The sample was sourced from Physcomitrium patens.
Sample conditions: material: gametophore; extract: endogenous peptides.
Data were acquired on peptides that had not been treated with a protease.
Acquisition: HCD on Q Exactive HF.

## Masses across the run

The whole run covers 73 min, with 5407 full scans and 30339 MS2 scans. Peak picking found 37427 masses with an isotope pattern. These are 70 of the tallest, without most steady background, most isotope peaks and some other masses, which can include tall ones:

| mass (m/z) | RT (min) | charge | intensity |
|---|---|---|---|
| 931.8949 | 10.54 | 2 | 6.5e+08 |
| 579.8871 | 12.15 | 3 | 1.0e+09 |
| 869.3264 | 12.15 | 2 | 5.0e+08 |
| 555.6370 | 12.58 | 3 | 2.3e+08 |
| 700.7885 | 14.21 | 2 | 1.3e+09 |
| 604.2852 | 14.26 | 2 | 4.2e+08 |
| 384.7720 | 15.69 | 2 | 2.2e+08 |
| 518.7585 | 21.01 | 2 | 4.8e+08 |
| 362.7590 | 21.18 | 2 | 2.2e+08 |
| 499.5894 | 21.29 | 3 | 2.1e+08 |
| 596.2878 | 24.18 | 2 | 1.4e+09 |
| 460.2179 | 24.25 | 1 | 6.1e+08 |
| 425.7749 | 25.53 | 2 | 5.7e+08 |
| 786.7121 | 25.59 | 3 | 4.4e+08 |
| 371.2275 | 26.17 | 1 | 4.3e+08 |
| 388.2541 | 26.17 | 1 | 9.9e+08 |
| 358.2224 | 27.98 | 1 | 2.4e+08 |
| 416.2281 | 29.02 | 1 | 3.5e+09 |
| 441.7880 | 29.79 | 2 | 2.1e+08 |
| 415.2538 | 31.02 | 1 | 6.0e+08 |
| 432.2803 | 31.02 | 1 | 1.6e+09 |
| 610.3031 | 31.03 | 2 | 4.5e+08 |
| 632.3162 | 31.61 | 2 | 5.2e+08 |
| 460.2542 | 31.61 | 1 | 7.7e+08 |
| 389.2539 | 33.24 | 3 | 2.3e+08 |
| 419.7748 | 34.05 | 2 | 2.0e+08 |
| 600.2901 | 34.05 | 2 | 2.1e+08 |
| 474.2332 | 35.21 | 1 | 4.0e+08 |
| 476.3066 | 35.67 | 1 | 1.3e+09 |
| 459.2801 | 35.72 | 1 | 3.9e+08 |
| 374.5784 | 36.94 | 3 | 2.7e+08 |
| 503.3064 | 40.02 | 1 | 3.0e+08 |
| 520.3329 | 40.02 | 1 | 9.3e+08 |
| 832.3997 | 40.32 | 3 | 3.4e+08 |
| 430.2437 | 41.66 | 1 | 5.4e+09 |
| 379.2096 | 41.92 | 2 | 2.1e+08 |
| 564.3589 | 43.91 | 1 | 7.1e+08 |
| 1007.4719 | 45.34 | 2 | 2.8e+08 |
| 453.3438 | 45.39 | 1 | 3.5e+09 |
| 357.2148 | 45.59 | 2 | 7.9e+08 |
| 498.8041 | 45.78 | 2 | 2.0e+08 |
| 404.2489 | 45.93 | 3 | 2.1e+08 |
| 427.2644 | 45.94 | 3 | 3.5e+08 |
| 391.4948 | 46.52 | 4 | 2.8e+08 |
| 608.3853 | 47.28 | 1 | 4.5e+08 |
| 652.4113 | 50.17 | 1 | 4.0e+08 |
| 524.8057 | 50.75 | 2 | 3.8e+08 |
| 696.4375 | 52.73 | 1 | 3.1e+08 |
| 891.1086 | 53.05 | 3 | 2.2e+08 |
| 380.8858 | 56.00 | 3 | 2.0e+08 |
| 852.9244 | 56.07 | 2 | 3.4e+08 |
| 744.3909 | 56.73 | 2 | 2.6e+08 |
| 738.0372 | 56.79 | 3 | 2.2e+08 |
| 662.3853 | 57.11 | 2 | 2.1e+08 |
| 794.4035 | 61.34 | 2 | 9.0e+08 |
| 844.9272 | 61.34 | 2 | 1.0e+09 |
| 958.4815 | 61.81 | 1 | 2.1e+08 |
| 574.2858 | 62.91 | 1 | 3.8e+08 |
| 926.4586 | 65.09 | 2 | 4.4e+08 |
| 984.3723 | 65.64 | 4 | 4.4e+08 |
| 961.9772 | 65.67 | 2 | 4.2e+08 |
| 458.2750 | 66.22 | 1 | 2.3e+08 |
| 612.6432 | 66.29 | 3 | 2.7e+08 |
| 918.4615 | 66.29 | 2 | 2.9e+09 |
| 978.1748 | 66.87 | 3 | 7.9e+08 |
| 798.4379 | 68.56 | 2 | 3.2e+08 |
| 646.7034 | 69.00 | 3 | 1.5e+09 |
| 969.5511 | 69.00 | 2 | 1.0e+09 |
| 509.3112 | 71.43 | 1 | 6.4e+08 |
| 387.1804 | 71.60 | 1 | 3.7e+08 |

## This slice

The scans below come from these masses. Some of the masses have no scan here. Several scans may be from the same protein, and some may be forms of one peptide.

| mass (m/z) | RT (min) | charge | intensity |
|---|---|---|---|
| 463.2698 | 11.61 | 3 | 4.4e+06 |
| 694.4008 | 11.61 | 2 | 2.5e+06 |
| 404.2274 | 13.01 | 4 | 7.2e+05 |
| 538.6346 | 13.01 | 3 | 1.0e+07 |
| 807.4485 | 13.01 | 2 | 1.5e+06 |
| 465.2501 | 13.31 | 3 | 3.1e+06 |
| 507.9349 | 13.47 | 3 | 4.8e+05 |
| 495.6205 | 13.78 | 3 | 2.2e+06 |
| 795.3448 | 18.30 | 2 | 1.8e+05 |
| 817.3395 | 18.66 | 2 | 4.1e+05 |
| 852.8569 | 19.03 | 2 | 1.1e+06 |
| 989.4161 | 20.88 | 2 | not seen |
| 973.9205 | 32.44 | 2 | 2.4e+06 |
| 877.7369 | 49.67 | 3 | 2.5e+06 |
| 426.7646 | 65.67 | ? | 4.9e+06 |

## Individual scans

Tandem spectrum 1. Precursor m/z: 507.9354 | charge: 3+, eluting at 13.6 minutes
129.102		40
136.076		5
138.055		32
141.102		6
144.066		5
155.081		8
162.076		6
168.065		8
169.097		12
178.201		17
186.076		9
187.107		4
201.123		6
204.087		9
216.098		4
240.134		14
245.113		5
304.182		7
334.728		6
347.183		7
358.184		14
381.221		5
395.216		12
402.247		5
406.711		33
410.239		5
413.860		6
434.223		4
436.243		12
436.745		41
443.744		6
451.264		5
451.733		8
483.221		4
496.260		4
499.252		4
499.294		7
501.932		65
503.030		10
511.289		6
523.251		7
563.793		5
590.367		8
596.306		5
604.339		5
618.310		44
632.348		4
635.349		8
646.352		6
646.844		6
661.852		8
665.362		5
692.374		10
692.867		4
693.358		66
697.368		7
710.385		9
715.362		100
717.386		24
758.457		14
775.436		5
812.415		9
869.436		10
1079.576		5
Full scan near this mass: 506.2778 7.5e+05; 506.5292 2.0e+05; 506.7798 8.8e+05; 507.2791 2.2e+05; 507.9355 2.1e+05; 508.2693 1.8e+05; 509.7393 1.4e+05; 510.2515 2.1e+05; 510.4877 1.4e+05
Ions assigned: 715.36 -> y7, 693.36 -> b7-17, 501.93 -> precursor-18^3, 618.31 -> y6, 406.71 -> y8^2, 358.18 -> y7^2, 395.22 -> b8-18^2, 692.37 -> b7-18, 869.44 -> y9, 710.39 -> b7, 812.42 -> y8, 155.08 -> internal-GP, 661.85 -> y13^2, 635.35 -> b6-18, 347.18 -> b7-17^2, 697.37 -> y14^2, 523.25 -> b5-17, 443.74 -> b9-18^2, 410.24 -> internal-PPSK, 604.34 -> y12^2, 596.31 -> internal-PPSKGE, 1079.58 -> y11, 499.25 -> internal-PSKGE, 434.22 -> y4, 692.87 -> b14-18^2
Call: QADKPLGPPPSKGET, probability 99%

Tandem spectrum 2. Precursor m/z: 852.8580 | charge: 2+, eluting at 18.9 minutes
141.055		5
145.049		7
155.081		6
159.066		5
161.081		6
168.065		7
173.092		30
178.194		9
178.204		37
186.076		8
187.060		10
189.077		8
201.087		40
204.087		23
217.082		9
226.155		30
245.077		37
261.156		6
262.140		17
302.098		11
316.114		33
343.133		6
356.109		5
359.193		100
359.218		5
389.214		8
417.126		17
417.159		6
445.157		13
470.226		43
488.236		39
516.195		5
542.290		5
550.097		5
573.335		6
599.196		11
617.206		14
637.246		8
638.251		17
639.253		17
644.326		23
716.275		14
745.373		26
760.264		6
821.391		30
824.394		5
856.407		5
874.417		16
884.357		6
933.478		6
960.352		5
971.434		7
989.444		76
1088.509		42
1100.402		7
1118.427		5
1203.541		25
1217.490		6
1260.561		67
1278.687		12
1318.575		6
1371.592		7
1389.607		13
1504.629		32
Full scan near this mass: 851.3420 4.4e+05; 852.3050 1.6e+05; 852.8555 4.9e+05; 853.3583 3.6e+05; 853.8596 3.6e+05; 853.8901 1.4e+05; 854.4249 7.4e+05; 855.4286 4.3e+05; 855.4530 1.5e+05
Ions assigned: 359.19 -> y3, 989.44 -> y9, 1260.56 -> y12, 470.23 -> y4-18, 1088.51 -> y10, 201.09 -> b2, 488.24 -> y4, 245.08 -> internal-ED, 316.11 -> b3, 1504.63 -> y14, 173.09 -> a2, 226.16 -> internal-PK, 745.37 -> y7, 1203.54 -> y11, 644.33 -> y6, 417.13 -> internal-DEGD, 262.14 -> y2, 874.42 -> y8, 617.21 -> b6, 716.28 -> b7, 1389.61 -> y13, 445.16 -> b4, 302.10 -> internal-DEG, 599.20 -> b6-18, 217.08 -> internal-ED-28, 1371.59 -> y13-18, 971.43 -> y9-18, 1100.40 -> b11-18, 1217.49 -> b12, 417.16 -> a4, 856.41 -> y8-18, 960.35 -> b9
Call: AEDEGDVDETGVEPKD, probability 99%

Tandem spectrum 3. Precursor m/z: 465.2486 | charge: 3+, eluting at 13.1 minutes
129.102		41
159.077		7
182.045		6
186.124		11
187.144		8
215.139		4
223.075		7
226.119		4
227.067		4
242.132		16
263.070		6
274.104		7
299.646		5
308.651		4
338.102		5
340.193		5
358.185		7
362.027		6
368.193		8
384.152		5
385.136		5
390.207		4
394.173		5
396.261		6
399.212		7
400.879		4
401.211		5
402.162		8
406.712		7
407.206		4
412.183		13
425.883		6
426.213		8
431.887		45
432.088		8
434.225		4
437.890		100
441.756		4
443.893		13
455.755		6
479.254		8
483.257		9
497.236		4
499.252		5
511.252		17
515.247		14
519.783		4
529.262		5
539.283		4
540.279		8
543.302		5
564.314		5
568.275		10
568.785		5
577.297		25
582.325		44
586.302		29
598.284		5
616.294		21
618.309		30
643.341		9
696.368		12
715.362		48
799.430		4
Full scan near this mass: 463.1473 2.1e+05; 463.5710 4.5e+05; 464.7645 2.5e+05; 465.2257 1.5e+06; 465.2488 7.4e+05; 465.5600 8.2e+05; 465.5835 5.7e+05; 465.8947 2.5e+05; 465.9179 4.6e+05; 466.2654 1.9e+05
Against scan 1, this peptide measures about 128.06 Da lighter. The peaks in common include that scan's y4, y6, y7, y7^2 and y8^2. Moved by the same mass: scan 1's b7 to 582.33 (b6 here).
Ions assigned: 715.36 -> y7, 582.33 -> b6, 618.31 -> y6, 426.21 -> y9-18^2, 159.08 -> a2, 406.71 -> y8^2, 358.19 -> y7^2, 396.26 -> internal-KPLG, 564.31 -> b6-18, 499.25 -> internal-PSKGE, 340.19 -> b7^2, 434.23 -> y4
Call: ADKPLGPPPSKGET, probability 90%

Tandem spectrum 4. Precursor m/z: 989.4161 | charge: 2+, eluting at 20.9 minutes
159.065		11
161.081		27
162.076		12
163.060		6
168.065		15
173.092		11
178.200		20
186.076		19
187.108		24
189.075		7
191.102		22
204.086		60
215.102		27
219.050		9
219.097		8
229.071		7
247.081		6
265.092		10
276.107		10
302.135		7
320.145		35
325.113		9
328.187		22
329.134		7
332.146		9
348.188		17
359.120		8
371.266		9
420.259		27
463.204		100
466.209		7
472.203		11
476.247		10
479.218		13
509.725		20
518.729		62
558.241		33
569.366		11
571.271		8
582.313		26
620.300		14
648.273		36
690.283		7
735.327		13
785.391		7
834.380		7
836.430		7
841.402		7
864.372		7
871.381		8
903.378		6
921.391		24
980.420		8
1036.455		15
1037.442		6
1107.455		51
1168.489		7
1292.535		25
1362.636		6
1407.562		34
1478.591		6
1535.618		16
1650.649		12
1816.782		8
Ions assigned: 1107.46 -> y13, 1407.56 -> y16, 215.10 -> b2, 1292.54 -> y15, 187.11 -> a2, 921.39 -> y11, 328.19 -> b3, 348.19 -> y4, 1535.62 -> y18, 620.30 -> y8, 735.33 -> y9, 1650.65 -> y19, 476.25 -> y6, 571.27 -> b6, 359.12 -> internal-DGAD, 980.42 -> precursor-18^2, 871.38 -> b9, 864.37 -> y10, 1478.59 -> y17, 903.38 -> y11-18
Call: DVLDGADGQGEGEDGSGAGGKS, probability 99%

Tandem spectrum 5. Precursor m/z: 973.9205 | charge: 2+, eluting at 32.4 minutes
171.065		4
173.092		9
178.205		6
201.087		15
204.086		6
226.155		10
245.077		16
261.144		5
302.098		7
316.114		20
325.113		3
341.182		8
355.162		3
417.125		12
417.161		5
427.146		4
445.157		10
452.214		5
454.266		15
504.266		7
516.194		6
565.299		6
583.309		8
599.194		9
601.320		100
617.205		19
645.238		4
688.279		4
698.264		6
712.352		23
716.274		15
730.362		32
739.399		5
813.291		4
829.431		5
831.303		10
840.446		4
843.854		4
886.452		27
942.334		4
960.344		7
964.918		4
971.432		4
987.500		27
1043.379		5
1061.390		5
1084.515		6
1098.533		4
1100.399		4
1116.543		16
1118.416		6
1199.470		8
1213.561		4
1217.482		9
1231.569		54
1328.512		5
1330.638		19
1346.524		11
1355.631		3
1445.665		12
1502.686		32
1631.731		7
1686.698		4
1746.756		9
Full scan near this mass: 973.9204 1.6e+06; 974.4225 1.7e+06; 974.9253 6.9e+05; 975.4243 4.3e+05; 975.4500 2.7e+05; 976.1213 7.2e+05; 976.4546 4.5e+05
Against scan 2, this peptide measures about 242.12 Da heavier. The peaks in common include that scan's b2, b3, b4, b6, b7, b9 and b12. Shifted by that mass: scan 2's y2 to 504.27 (y4 here), y3 to 601.32 (y5 here), y4 to 730.36 (y6 here), y6 to 886.45 (y8 here), y7 to 987.50 (y9 here).
Ions assigned: 601.32 -> y5, 1231.57 -> y11, 1502.69 -> y14, 730.36 -> y6, 886.45 -> y8, 987.50 -> y9, 712.35 -> y6-18, 316.11 -> b3, 617.21 -> b6, 1330.64 -> y12, 245.08 -> internal-ED, 1116.54 -> y10, 201.09 -> b2, 716.27 -> b7, 454.27 -> internal-VEPK, 417.13 -> internal-DEGD, 1445.67 -> y13, 1346.52 -> b13, 445.16 -> b4, 226.16 -> internal-PK, 831.30 -> b8, 1217.48 -> b12, 1746.76 -> y16, 173.09 -> a2, 599.19 -> b6-18, 341.18 -> internal-PKD, 583.31 -> y5-18, 1199.47 -> b12-18, 960.34 -> b9, 504.27 -> y4, 1631.73 -> y15, 302.10 -> internal-DEG, 1118.42 -> b11, 698.26 -> b7-18, 829.43 -> y7, 417.16 -> a4, 1043.38 -> b10-18, 1061.39 -> b10, 1328.51 -> b13-18, 261.14 -> y2, 1213.56 -> y11-18, 1686.70 -> b16, 964.92 -> precursor-18^2, 1098.53 -> y10-18, 688.28 -> a7, 942.33 -> b9-18, 813.29 -> b8-18, 1100.40 -> b11-18, 427.15 -> b4-18, 843.85 -> b16^2
Call: AEDEGDVDETGVEPKDIE, probability 99%

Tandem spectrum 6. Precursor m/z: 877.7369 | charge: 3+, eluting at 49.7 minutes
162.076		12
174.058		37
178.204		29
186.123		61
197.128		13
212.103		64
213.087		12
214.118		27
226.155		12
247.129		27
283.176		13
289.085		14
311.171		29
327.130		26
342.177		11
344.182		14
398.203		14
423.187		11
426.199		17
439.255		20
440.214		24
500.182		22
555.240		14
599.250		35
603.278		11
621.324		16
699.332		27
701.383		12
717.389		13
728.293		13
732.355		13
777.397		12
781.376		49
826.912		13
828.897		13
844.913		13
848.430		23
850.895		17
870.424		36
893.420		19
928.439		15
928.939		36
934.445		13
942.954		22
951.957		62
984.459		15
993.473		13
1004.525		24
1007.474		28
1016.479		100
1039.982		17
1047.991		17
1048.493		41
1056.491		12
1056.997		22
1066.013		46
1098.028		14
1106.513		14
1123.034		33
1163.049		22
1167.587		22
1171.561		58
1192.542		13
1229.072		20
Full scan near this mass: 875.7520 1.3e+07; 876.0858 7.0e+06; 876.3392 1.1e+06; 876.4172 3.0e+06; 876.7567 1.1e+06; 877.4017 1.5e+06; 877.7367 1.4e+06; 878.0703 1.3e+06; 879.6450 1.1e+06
Ions assigned: no assignments
Call: unknown

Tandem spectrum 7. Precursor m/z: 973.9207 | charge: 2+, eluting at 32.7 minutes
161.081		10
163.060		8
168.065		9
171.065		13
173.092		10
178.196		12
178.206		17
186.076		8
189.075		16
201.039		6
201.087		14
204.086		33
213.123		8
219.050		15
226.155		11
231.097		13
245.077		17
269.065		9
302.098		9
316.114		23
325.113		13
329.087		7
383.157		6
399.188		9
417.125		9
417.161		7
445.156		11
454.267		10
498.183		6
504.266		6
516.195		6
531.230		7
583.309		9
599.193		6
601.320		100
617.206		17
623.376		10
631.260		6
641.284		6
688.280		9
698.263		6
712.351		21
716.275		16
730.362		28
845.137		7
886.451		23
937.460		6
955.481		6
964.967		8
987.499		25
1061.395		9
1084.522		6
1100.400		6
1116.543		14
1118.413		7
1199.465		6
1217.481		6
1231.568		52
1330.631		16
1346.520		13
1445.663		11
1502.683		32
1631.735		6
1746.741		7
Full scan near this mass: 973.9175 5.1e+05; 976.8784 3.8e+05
Same precursor as scan 5 and at about the same time. The peaks in common include that scan's y9, y10, y11, y12, y13, y14, y15 and y16.
Ions assigned: 601.32 -> y5, 1231.57 -> y11, 1502.68 -> y14, 730.36 -> y6, 987.50 -> y9, 316.11 -> b3, 886.45 -> y8, 712.35 -> y6-18, 617.21 -> b6, 245.08 -> internal-ED, 1330.63 -> y12, 716.28 -> b7, 201.09 -> b2, 1116.54 -> y10, 1346.52 -> b13, 231.10 -> internal-ET, 1445.66 -> y13, 226.16 -> internal-PK, 445.16 -> b4, 454.27 -> internal-VEPK, 173.09 -> a2, 302.10 -> internal-DEG, 1061.40 -> b10, 688.28 -> a7, 583.31 -> y5-18, 417.13 -> internal-DEGD, 1746.74 -> y16, 417.16 -> a4, 1118.41 -> b11, 1217.48 -> b12, 1100.40 -> b11-18, 504.27 -> y4, 698.26 -> b7-18, 1631.74 -> y15, 1199.47 -> b12-18, 599.19 -> b6-18
Call: AEDEGDVDETGVEPKDIE, probability 99%

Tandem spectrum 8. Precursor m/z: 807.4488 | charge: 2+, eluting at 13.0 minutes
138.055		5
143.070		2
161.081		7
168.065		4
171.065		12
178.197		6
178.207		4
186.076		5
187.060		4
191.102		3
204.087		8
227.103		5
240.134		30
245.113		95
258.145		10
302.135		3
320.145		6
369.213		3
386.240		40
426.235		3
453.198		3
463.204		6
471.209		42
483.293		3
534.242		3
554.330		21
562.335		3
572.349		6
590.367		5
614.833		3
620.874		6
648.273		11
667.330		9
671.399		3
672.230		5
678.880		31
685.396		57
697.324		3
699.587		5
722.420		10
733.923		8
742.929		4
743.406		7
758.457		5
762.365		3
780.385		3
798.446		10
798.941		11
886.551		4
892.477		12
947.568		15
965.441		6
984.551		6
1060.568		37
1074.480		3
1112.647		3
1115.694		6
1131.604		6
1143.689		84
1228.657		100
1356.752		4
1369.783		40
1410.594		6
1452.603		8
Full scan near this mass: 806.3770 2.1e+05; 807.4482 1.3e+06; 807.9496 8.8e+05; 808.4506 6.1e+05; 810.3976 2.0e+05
Ions assigned: 1228.66 -> y12, 245.11 -> y2, 1143.69 -> b11, 685.40 -> b13^2, 471.21 -> y4, 386.24 -> b3, 1369.78 -> b13, 1060.57 -> y10, 678.88 -> y13^2, 240.13 -> b2-18, 554.33 -> b5, 947.57 -> b9, 892.48 -> y8, 798.94 -> precursor-17^2, 798.45 -> precursor-18^2, 722.42 -> b7, 258.15 -> b2, 667.33 -> y6, 733.92 -> b14^2, 743.41 -> y14^2, 1131.60 -> y11, 1115.69 -> a11, 572.35 -> b11^2, 620.87 -> b12^2, 227.10 -> y2-18, 590.37 -> internal-PAPKPV, 1356.75 -> y13, 614.83 -> y12^2, 426.24 -> internal-EKPA, 453.20 -> y4-18, 483.29 -> b4, 369.21 -> b3-17, 562.34 -> internal-PAPAPK
Call: KEKPAPAPKPVPEPE, probability 99%

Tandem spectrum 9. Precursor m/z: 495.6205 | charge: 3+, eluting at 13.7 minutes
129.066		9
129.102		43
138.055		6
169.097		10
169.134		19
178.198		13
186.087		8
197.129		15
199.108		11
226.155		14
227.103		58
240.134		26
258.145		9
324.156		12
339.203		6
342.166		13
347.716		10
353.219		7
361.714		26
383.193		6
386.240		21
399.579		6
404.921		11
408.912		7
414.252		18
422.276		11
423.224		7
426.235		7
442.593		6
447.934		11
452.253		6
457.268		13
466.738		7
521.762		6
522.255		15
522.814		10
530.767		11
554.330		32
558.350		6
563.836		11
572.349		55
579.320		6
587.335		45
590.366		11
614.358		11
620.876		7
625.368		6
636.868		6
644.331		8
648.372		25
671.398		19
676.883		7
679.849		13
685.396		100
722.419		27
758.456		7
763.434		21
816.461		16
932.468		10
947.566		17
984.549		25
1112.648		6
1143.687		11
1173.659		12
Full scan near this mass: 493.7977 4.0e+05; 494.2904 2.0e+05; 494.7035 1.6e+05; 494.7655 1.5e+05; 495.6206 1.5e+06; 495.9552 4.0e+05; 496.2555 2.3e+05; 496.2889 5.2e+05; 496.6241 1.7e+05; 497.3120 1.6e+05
Against scan 8, the neutral mass is about 129.04 Da lighter. The peaks in common include scan 8's b3, b5, b7, b9, b11, b11^2, b12^2 and b13^2. Shifted by that mass, divided by the ion's charge: scan 8's y4 to 342.17 (y3 here), y8 to 763.43 (y7 here), y13^2 to 614.36 (y12^2 here).
Ions assigned: 685.40 -> b13^2, 227.10 -> y2-18, 572.35 -> b11^2, 554.33 -> b5, 722.42 -> b7, 240.13 -> b2-18, 361.71 -> b7^2, 984.55 -> y10-18, 648.37 -> y6-18, 386.24 -> b3, 763.43 -> y7, 169.13 -> internal-PV-28, 947.57 -> b9, 816.46 -> y8-18, 197.13 -> internal-PV, 226.16 -> internal-KP, 342.17 -> y3, 324.16 -> y3-18, 590.37 -> internal-PAPKPV, 563.84 -> b11-17^2, 422.28 -> internal-PKPV, 614.36 -> y12^2, 1143.69 -> b11, 522.81 -> b10^2, 169.10 -> internal-PA, 258.15 -> b2, 620.88 -> b12^2, 423.22 -> y4-18, 426.24 -> internal-EKPA, 676.88 -> b13-17^2
Call: KEKPAPAPKPVPEP, probability 99%

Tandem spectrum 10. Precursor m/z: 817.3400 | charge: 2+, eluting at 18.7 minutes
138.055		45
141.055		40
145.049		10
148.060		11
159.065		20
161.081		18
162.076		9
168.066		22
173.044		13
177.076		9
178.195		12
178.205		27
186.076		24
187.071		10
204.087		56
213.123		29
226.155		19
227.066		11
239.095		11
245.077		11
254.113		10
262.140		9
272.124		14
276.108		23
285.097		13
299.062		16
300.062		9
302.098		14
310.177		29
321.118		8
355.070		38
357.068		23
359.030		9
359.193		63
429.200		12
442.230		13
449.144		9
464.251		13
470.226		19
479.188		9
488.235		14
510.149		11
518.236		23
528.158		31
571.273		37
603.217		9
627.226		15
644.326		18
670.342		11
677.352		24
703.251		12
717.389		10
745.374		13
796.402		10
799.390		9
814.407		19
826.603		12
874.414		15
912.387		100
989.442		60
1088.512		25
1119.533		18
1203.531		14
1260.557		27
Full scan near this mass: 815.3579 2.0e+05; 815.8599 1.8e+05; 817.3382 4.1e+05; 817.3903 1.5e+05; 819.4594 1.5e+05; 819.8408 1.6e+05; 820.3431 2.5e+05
Against scan 2, the neutral mass is about 71.04 Da lighter. The peaks in common include that scan's y4, y6, y7, y8, y9, y10, y11 and y12. Shifted by that mass: that scan's b3 to 245.08 (b2 here).
Ions assigned: 359.19 -> y3, 989.44 -> y9, 528.16 -> b5-18, 1260.56 -> y12, 1088.51 -> y10, 470.23 -> y4-18, 644.33 -> y6, 627.23 -> b6-18, 874.41 -> y8, 302.10 -> internal-DEG, 1203.53 -> y11, 272.12 -> internal-GDV, 488.24 -> y4, 745.37 -> y7, 429.20 -> y8-17^2, 245.08 -> b2, 227.07 -> b2-18, 262.14 -> y2
Call: EDEGDVDETGVEPKD, probability 99%

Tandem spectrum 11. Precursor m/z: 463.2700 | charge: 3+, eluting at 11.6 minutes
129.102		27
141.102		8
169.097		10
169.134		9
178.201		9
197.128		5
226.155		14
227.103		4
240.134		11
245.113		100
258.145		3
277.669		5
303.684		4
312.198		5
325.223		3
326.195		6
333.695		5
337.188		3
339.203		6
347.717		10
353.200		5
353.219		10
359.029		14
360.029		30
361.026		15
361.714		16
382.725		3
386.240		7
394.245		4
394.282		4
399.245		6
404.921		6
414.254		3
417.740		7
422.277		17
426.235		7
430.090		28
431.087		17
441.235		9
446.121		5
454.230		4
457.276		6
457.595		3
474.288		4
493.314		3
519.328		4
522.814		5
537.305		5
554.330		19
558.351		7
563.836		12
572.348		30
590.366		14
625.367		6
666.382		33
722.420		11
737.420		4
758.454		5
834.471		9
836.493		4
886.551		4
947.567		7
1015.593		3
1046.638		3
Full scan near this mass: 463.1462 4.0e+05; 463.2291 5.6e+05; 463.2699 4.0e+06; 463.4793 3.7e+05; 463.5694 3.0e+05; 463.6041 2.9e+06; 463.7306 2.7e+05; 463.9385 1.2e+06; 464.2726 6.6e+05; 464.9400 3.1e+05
Compared with scan 9, the neutral mass is about 97.05 Da lighter. The peaks in common include scan 9's b2, b3, b5, b7, b7^2, b9, b10^2 and b11^2. Shifted by that mass: that scan's y3 to 245.11 (y2 here), y7 to 666.38 (y6 here).
Ions assigned: 245.11 -> y2, 666.38 -> y6, 572.35 -> b11^2, 554.33 -> b5, 422.28 -> internal-PKPV, 361.71 -> b7^2, 590.37 -> internal-PAPKPV, 226.16 -> internal-KP, 563.84 -> b11-17^2, 240.13 -> b2-18, 722.42 -> b7, 169.10 -> internal-PA, 834.47 -> y8, 169.13 -> internal-PV-28, 441.24 -> y4, 141.10 -> internal-PA-28, 426.24 -> internal-EKPA, 417.74 -> y8^2, 947.57 -> b9, 386.24 -> b3, 326.20 -> b6^2, 277.67 -> b5^2, 522.81 -> b10^2, 333.70 -> y6^2, 197.13 -> internal-PV, 537.31 -> b5-17, 353.20 -> b7-17^2, 737.42 -> y7, 227.10 -> y2-18, 394.25 -> internal-KPAP, 519.33 -> internal-PKPVP, 474.29 -> b9^2, 258.15 -> b2, 325.22 -> internal-KPV, 457.60 -> precursor-17^3, 337.19 -> internal-PAPA
Call: KEKPAPAPKPVPE, probability 99%

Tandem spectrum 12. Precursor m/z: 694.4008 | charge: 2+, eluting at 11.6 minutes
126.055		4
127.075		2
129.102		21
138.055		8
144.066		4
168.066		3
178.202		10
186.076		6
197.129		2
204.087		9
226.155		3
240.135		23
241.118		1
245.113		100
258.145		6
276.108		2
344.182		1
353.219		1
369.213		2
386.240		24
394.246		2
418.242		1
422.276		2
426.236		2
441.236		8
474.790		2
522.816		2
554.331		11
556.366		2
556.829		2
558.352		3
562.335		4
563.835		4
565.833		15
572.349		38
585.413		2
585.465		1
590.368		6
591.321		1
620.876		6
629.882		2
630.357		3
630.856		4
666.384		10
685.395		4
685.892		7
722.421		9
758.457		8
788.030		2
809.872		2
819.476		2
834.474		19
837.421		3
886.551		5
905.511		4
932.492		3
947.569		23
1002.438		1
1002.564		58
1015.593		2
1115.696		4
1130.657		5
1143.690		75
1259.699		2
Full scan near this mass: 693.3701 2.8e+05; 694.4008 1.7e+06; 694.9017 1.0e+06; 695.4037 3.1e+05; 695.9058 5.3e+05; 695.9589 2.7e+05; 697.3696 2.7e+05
Same neutral mass as scan 11, in a different charge state and at about the same time. Shared peaks include scan 11's b7, b9, b10^2, b11^2, y2, y4, y6 and y8.
Ions assigned: 245.11 -> y2, 1143.69 -> b11, 1002.56 -> y10, 572.35 -> b11^2, 386.24 -> b3, 240.14 -> b2-18, 947.57 -> b9, 834.47 -> y8, 565.83 -> y11^2, 554.33 -> b5, 666.38 -> y6, 722.42 -> b7, 441.24 -> y4, 685.89 -> precursor-17^2, 590.37 -> internal-PAPKPV, 258.15 -> b2, 620.88 -> b12^2, 1130.66 -> y11, 1115.70 -> a11, 905.51 -> y9, 562.34 -> internal-PAPAPK, 685.40 -> precursor-18^2, 630.86 -> y12^2 iso1, 563.84 -> b11-17^2, 630.36 -> y12^2, 226.16 -> internal-KP, 522.82 -> b10^2, 1259.70 -> y12, 422.28 -> internal-PKPV, 426.24 -> internal-EKPA, 369.21 -> y7^2, 197.13 -> internal-PV, 819.48 -> b8, 394.25 -> internal-KPAP, 556.83 -> y11-18^2, 241.12 -> b2-17, 344.18 -> y3
Call: KEKPAPAPKPVPE, probability 99%

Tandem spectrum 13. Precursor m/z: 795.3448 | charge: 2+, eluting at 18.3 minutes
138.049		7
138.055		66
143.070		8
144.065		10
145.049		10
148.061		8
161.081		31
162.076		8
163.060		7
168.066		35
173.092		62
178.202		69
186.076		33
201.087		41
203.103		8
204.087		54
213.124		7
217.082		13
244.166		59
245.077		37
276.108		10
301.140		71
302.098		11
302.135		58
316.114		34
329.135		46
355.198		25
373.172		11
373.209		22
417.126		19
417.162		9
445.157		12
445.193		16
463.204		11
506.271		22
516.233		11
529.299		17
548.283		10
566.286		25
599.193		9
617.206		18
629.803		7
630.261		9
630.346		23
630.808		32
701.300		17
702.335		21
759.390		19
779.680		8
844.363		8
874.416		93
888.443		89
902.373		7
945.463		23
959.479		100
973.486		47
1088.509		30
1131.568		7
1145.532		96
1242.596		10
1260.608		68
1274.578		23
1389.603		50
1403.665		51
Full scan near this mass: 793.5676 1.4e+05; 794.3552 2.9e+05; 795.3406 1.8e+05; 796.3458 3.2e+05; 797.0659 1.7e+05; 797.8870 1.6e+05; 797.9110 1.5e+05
Against scan 2, this peptide measures about 115.03 Da lighter. Shared peaks include that scan's b2, b3, b4 and b6. Shifted by that mass: that scan's y3 to 244.17 (y2 here), y4 to 373.21 (y3 here), y6 to 529.30 (y5 here), y7 to 630.35 (y6 here), y8 to 759.39 (y7 here).
Ions assigned: 1145.53 -> y11, 874.42 -> y8, 173.09 -> a2, 244.17 -> y2, 1389.60 -> y13, 973.49 -> y9, 201.09 -> b2, 316.11 -> b3, 1088.51 -> y10, 355.20 -> y3-18, 630.35 -> y6, 1274.58 -> y12, 373.21 -> y3, 417.13 -> internal-DEGD, 759.39 -> y7, 617.21 -> b6, 529.30 -> y5, 445.19 -> internal-VDET, 445.16 -> b4, 302.10 -> internal-DEG, 599.19 -> b6-18, 417.16 -> a4
Call: AEDEGDVDETGVEPK, probability 99%

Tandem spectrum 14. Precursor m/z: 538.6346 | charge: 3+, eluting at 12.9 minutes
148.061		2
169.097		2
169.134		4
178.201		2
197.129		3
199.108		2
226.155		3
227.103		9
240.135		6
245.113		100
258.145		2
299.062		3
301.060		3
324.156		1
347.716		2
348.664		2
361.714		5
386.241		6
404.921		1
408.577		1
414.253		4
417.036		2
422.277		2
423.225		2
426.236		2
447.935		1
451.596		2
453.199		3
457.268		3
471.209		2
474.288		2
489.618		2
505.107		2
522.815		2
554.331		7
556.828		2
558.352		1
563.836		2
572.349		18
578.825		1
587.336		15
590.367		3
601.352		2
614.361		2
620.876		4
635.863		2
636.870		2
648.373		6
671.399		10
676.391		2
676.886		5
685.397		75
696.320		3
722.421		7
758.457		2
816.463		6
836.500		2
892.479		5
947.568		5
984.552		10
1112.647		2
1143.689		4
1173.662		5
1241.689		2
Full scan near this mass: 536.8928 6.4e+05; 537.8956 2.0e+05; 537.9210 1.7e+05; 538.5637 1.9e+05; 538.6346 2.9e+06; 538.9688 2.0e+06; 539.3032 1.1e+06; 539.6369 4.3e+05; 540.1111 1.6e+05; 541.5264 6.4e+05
Same neutral mass as scan 8, at another charge and at about the same time. Recurring here: scan 8's b9, b11, b11^2, b12^2, b13^2, y2, y4 and y8.
Ions assigned: 245.11 -> y2, 685.40 -> b13^2, 572.35 -> b11^2, 227.10 -> y2-18, 722.42 -> b7, 554.33 -> b5, 648.37 -> internal-PKPVPE, 240.14 -> b2-18, 386.24 -> b3, 676.89 -> b13-17^2, 361.71 -> b7^2, 947.57 -> b9, 892.48 -> y8, 169.13 -> internal-PV-28, 1143.69 -> b11, 620.88 -> b12^2, 453.20 -> y4-18, 197.13 -> internal-PV, 226.16 -> internal-KP, 590.37 -> internal-PAPKPV, 563.84 -> b11-17^2, 422.28 -> internal-PKPV, 676.39 -> b13-18^2, 471.21 -> y4, 522.82 -> b10^2, 258.15 -> b2, 474.29 -> b9^2, 148.06 -> y1, 423.23 -> internal-PVPE, 169.10 -> internal-PA, 426.24 -> internal-EKPA, 324.16 -> internal-PEP
Call: KEKPAPAPKPVPEPE, probability 99%

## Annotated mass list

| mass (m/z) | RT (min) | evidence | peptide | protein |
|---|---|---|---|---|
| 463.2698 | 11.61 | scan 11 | KEKPAPAPKPVPE | EF1Bgamma4 |
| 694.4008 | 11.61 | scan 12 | KEKPAPAPKPVPE | EF1Bgamma4 |
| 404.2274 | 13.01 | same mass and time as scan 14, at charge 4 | KEKPAPAPKPVPEPE | EF1Bgamma4 |
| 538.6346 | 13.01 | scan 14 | KEKPAPAPKPVPEPE | EF1Bgamma4 |
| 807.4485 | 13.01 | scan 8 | KEKPAPAPKPVPEPE | EF1Bgamma4 |
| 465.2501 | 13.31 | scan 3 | ADKPLGPPPSKGET | EF1Bgamma4 |
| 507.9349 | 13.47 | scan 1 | QADKPLGPPPSKGET | EF1Bgamma4 |
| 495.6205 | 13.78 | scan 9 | KEKPAPAPKPVPEP | EF1Bgamma4 |
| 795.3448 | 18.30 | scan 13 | AEDEGDVDETGVEPK | NAC-A/B domain-containing protein (A0A2K1IIA5) |
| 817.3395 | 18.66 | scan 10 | EDEGDVDETGVEPKD | NAC-A/B domain-containing protein (A0A2K1IIA5) |
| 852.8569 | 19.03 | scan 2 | AEDEGDVDETGVEPKD | NAC-A/B domain-containing protein (A0A2K1IIA5) |
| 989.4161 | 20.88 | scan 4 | DVLDGADGQGEGEDGSGAGGKS | NAC-A/B domain-containing protein (A0A2K1IIA5) |
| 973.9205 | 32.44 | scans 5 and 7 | AEDEGDVDETGVEPKDIE | NAC-A/B domain-containing protein (A0A2K1IIA5) |
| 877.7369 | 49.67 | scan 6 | unknown | - |
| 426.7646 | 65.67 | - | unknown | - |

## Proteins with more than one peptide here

- Scans 1, 3, 8, 9, 11, 12 and 14: 5 peptides of EF1Bgamma class glutathione S-transferase (EF1Bgamma4, A9T682). These scans cover residues 207-221 and 240-254 of its 428 residues.
- Scans 2, 4, 5, 7, 10 and 13: 5 peptides of NAC-A/B domain-containing protein (LOC112276148, A0A2K1IIA5). These scans cover residues 43-64 and 160-177 of its 210 residues.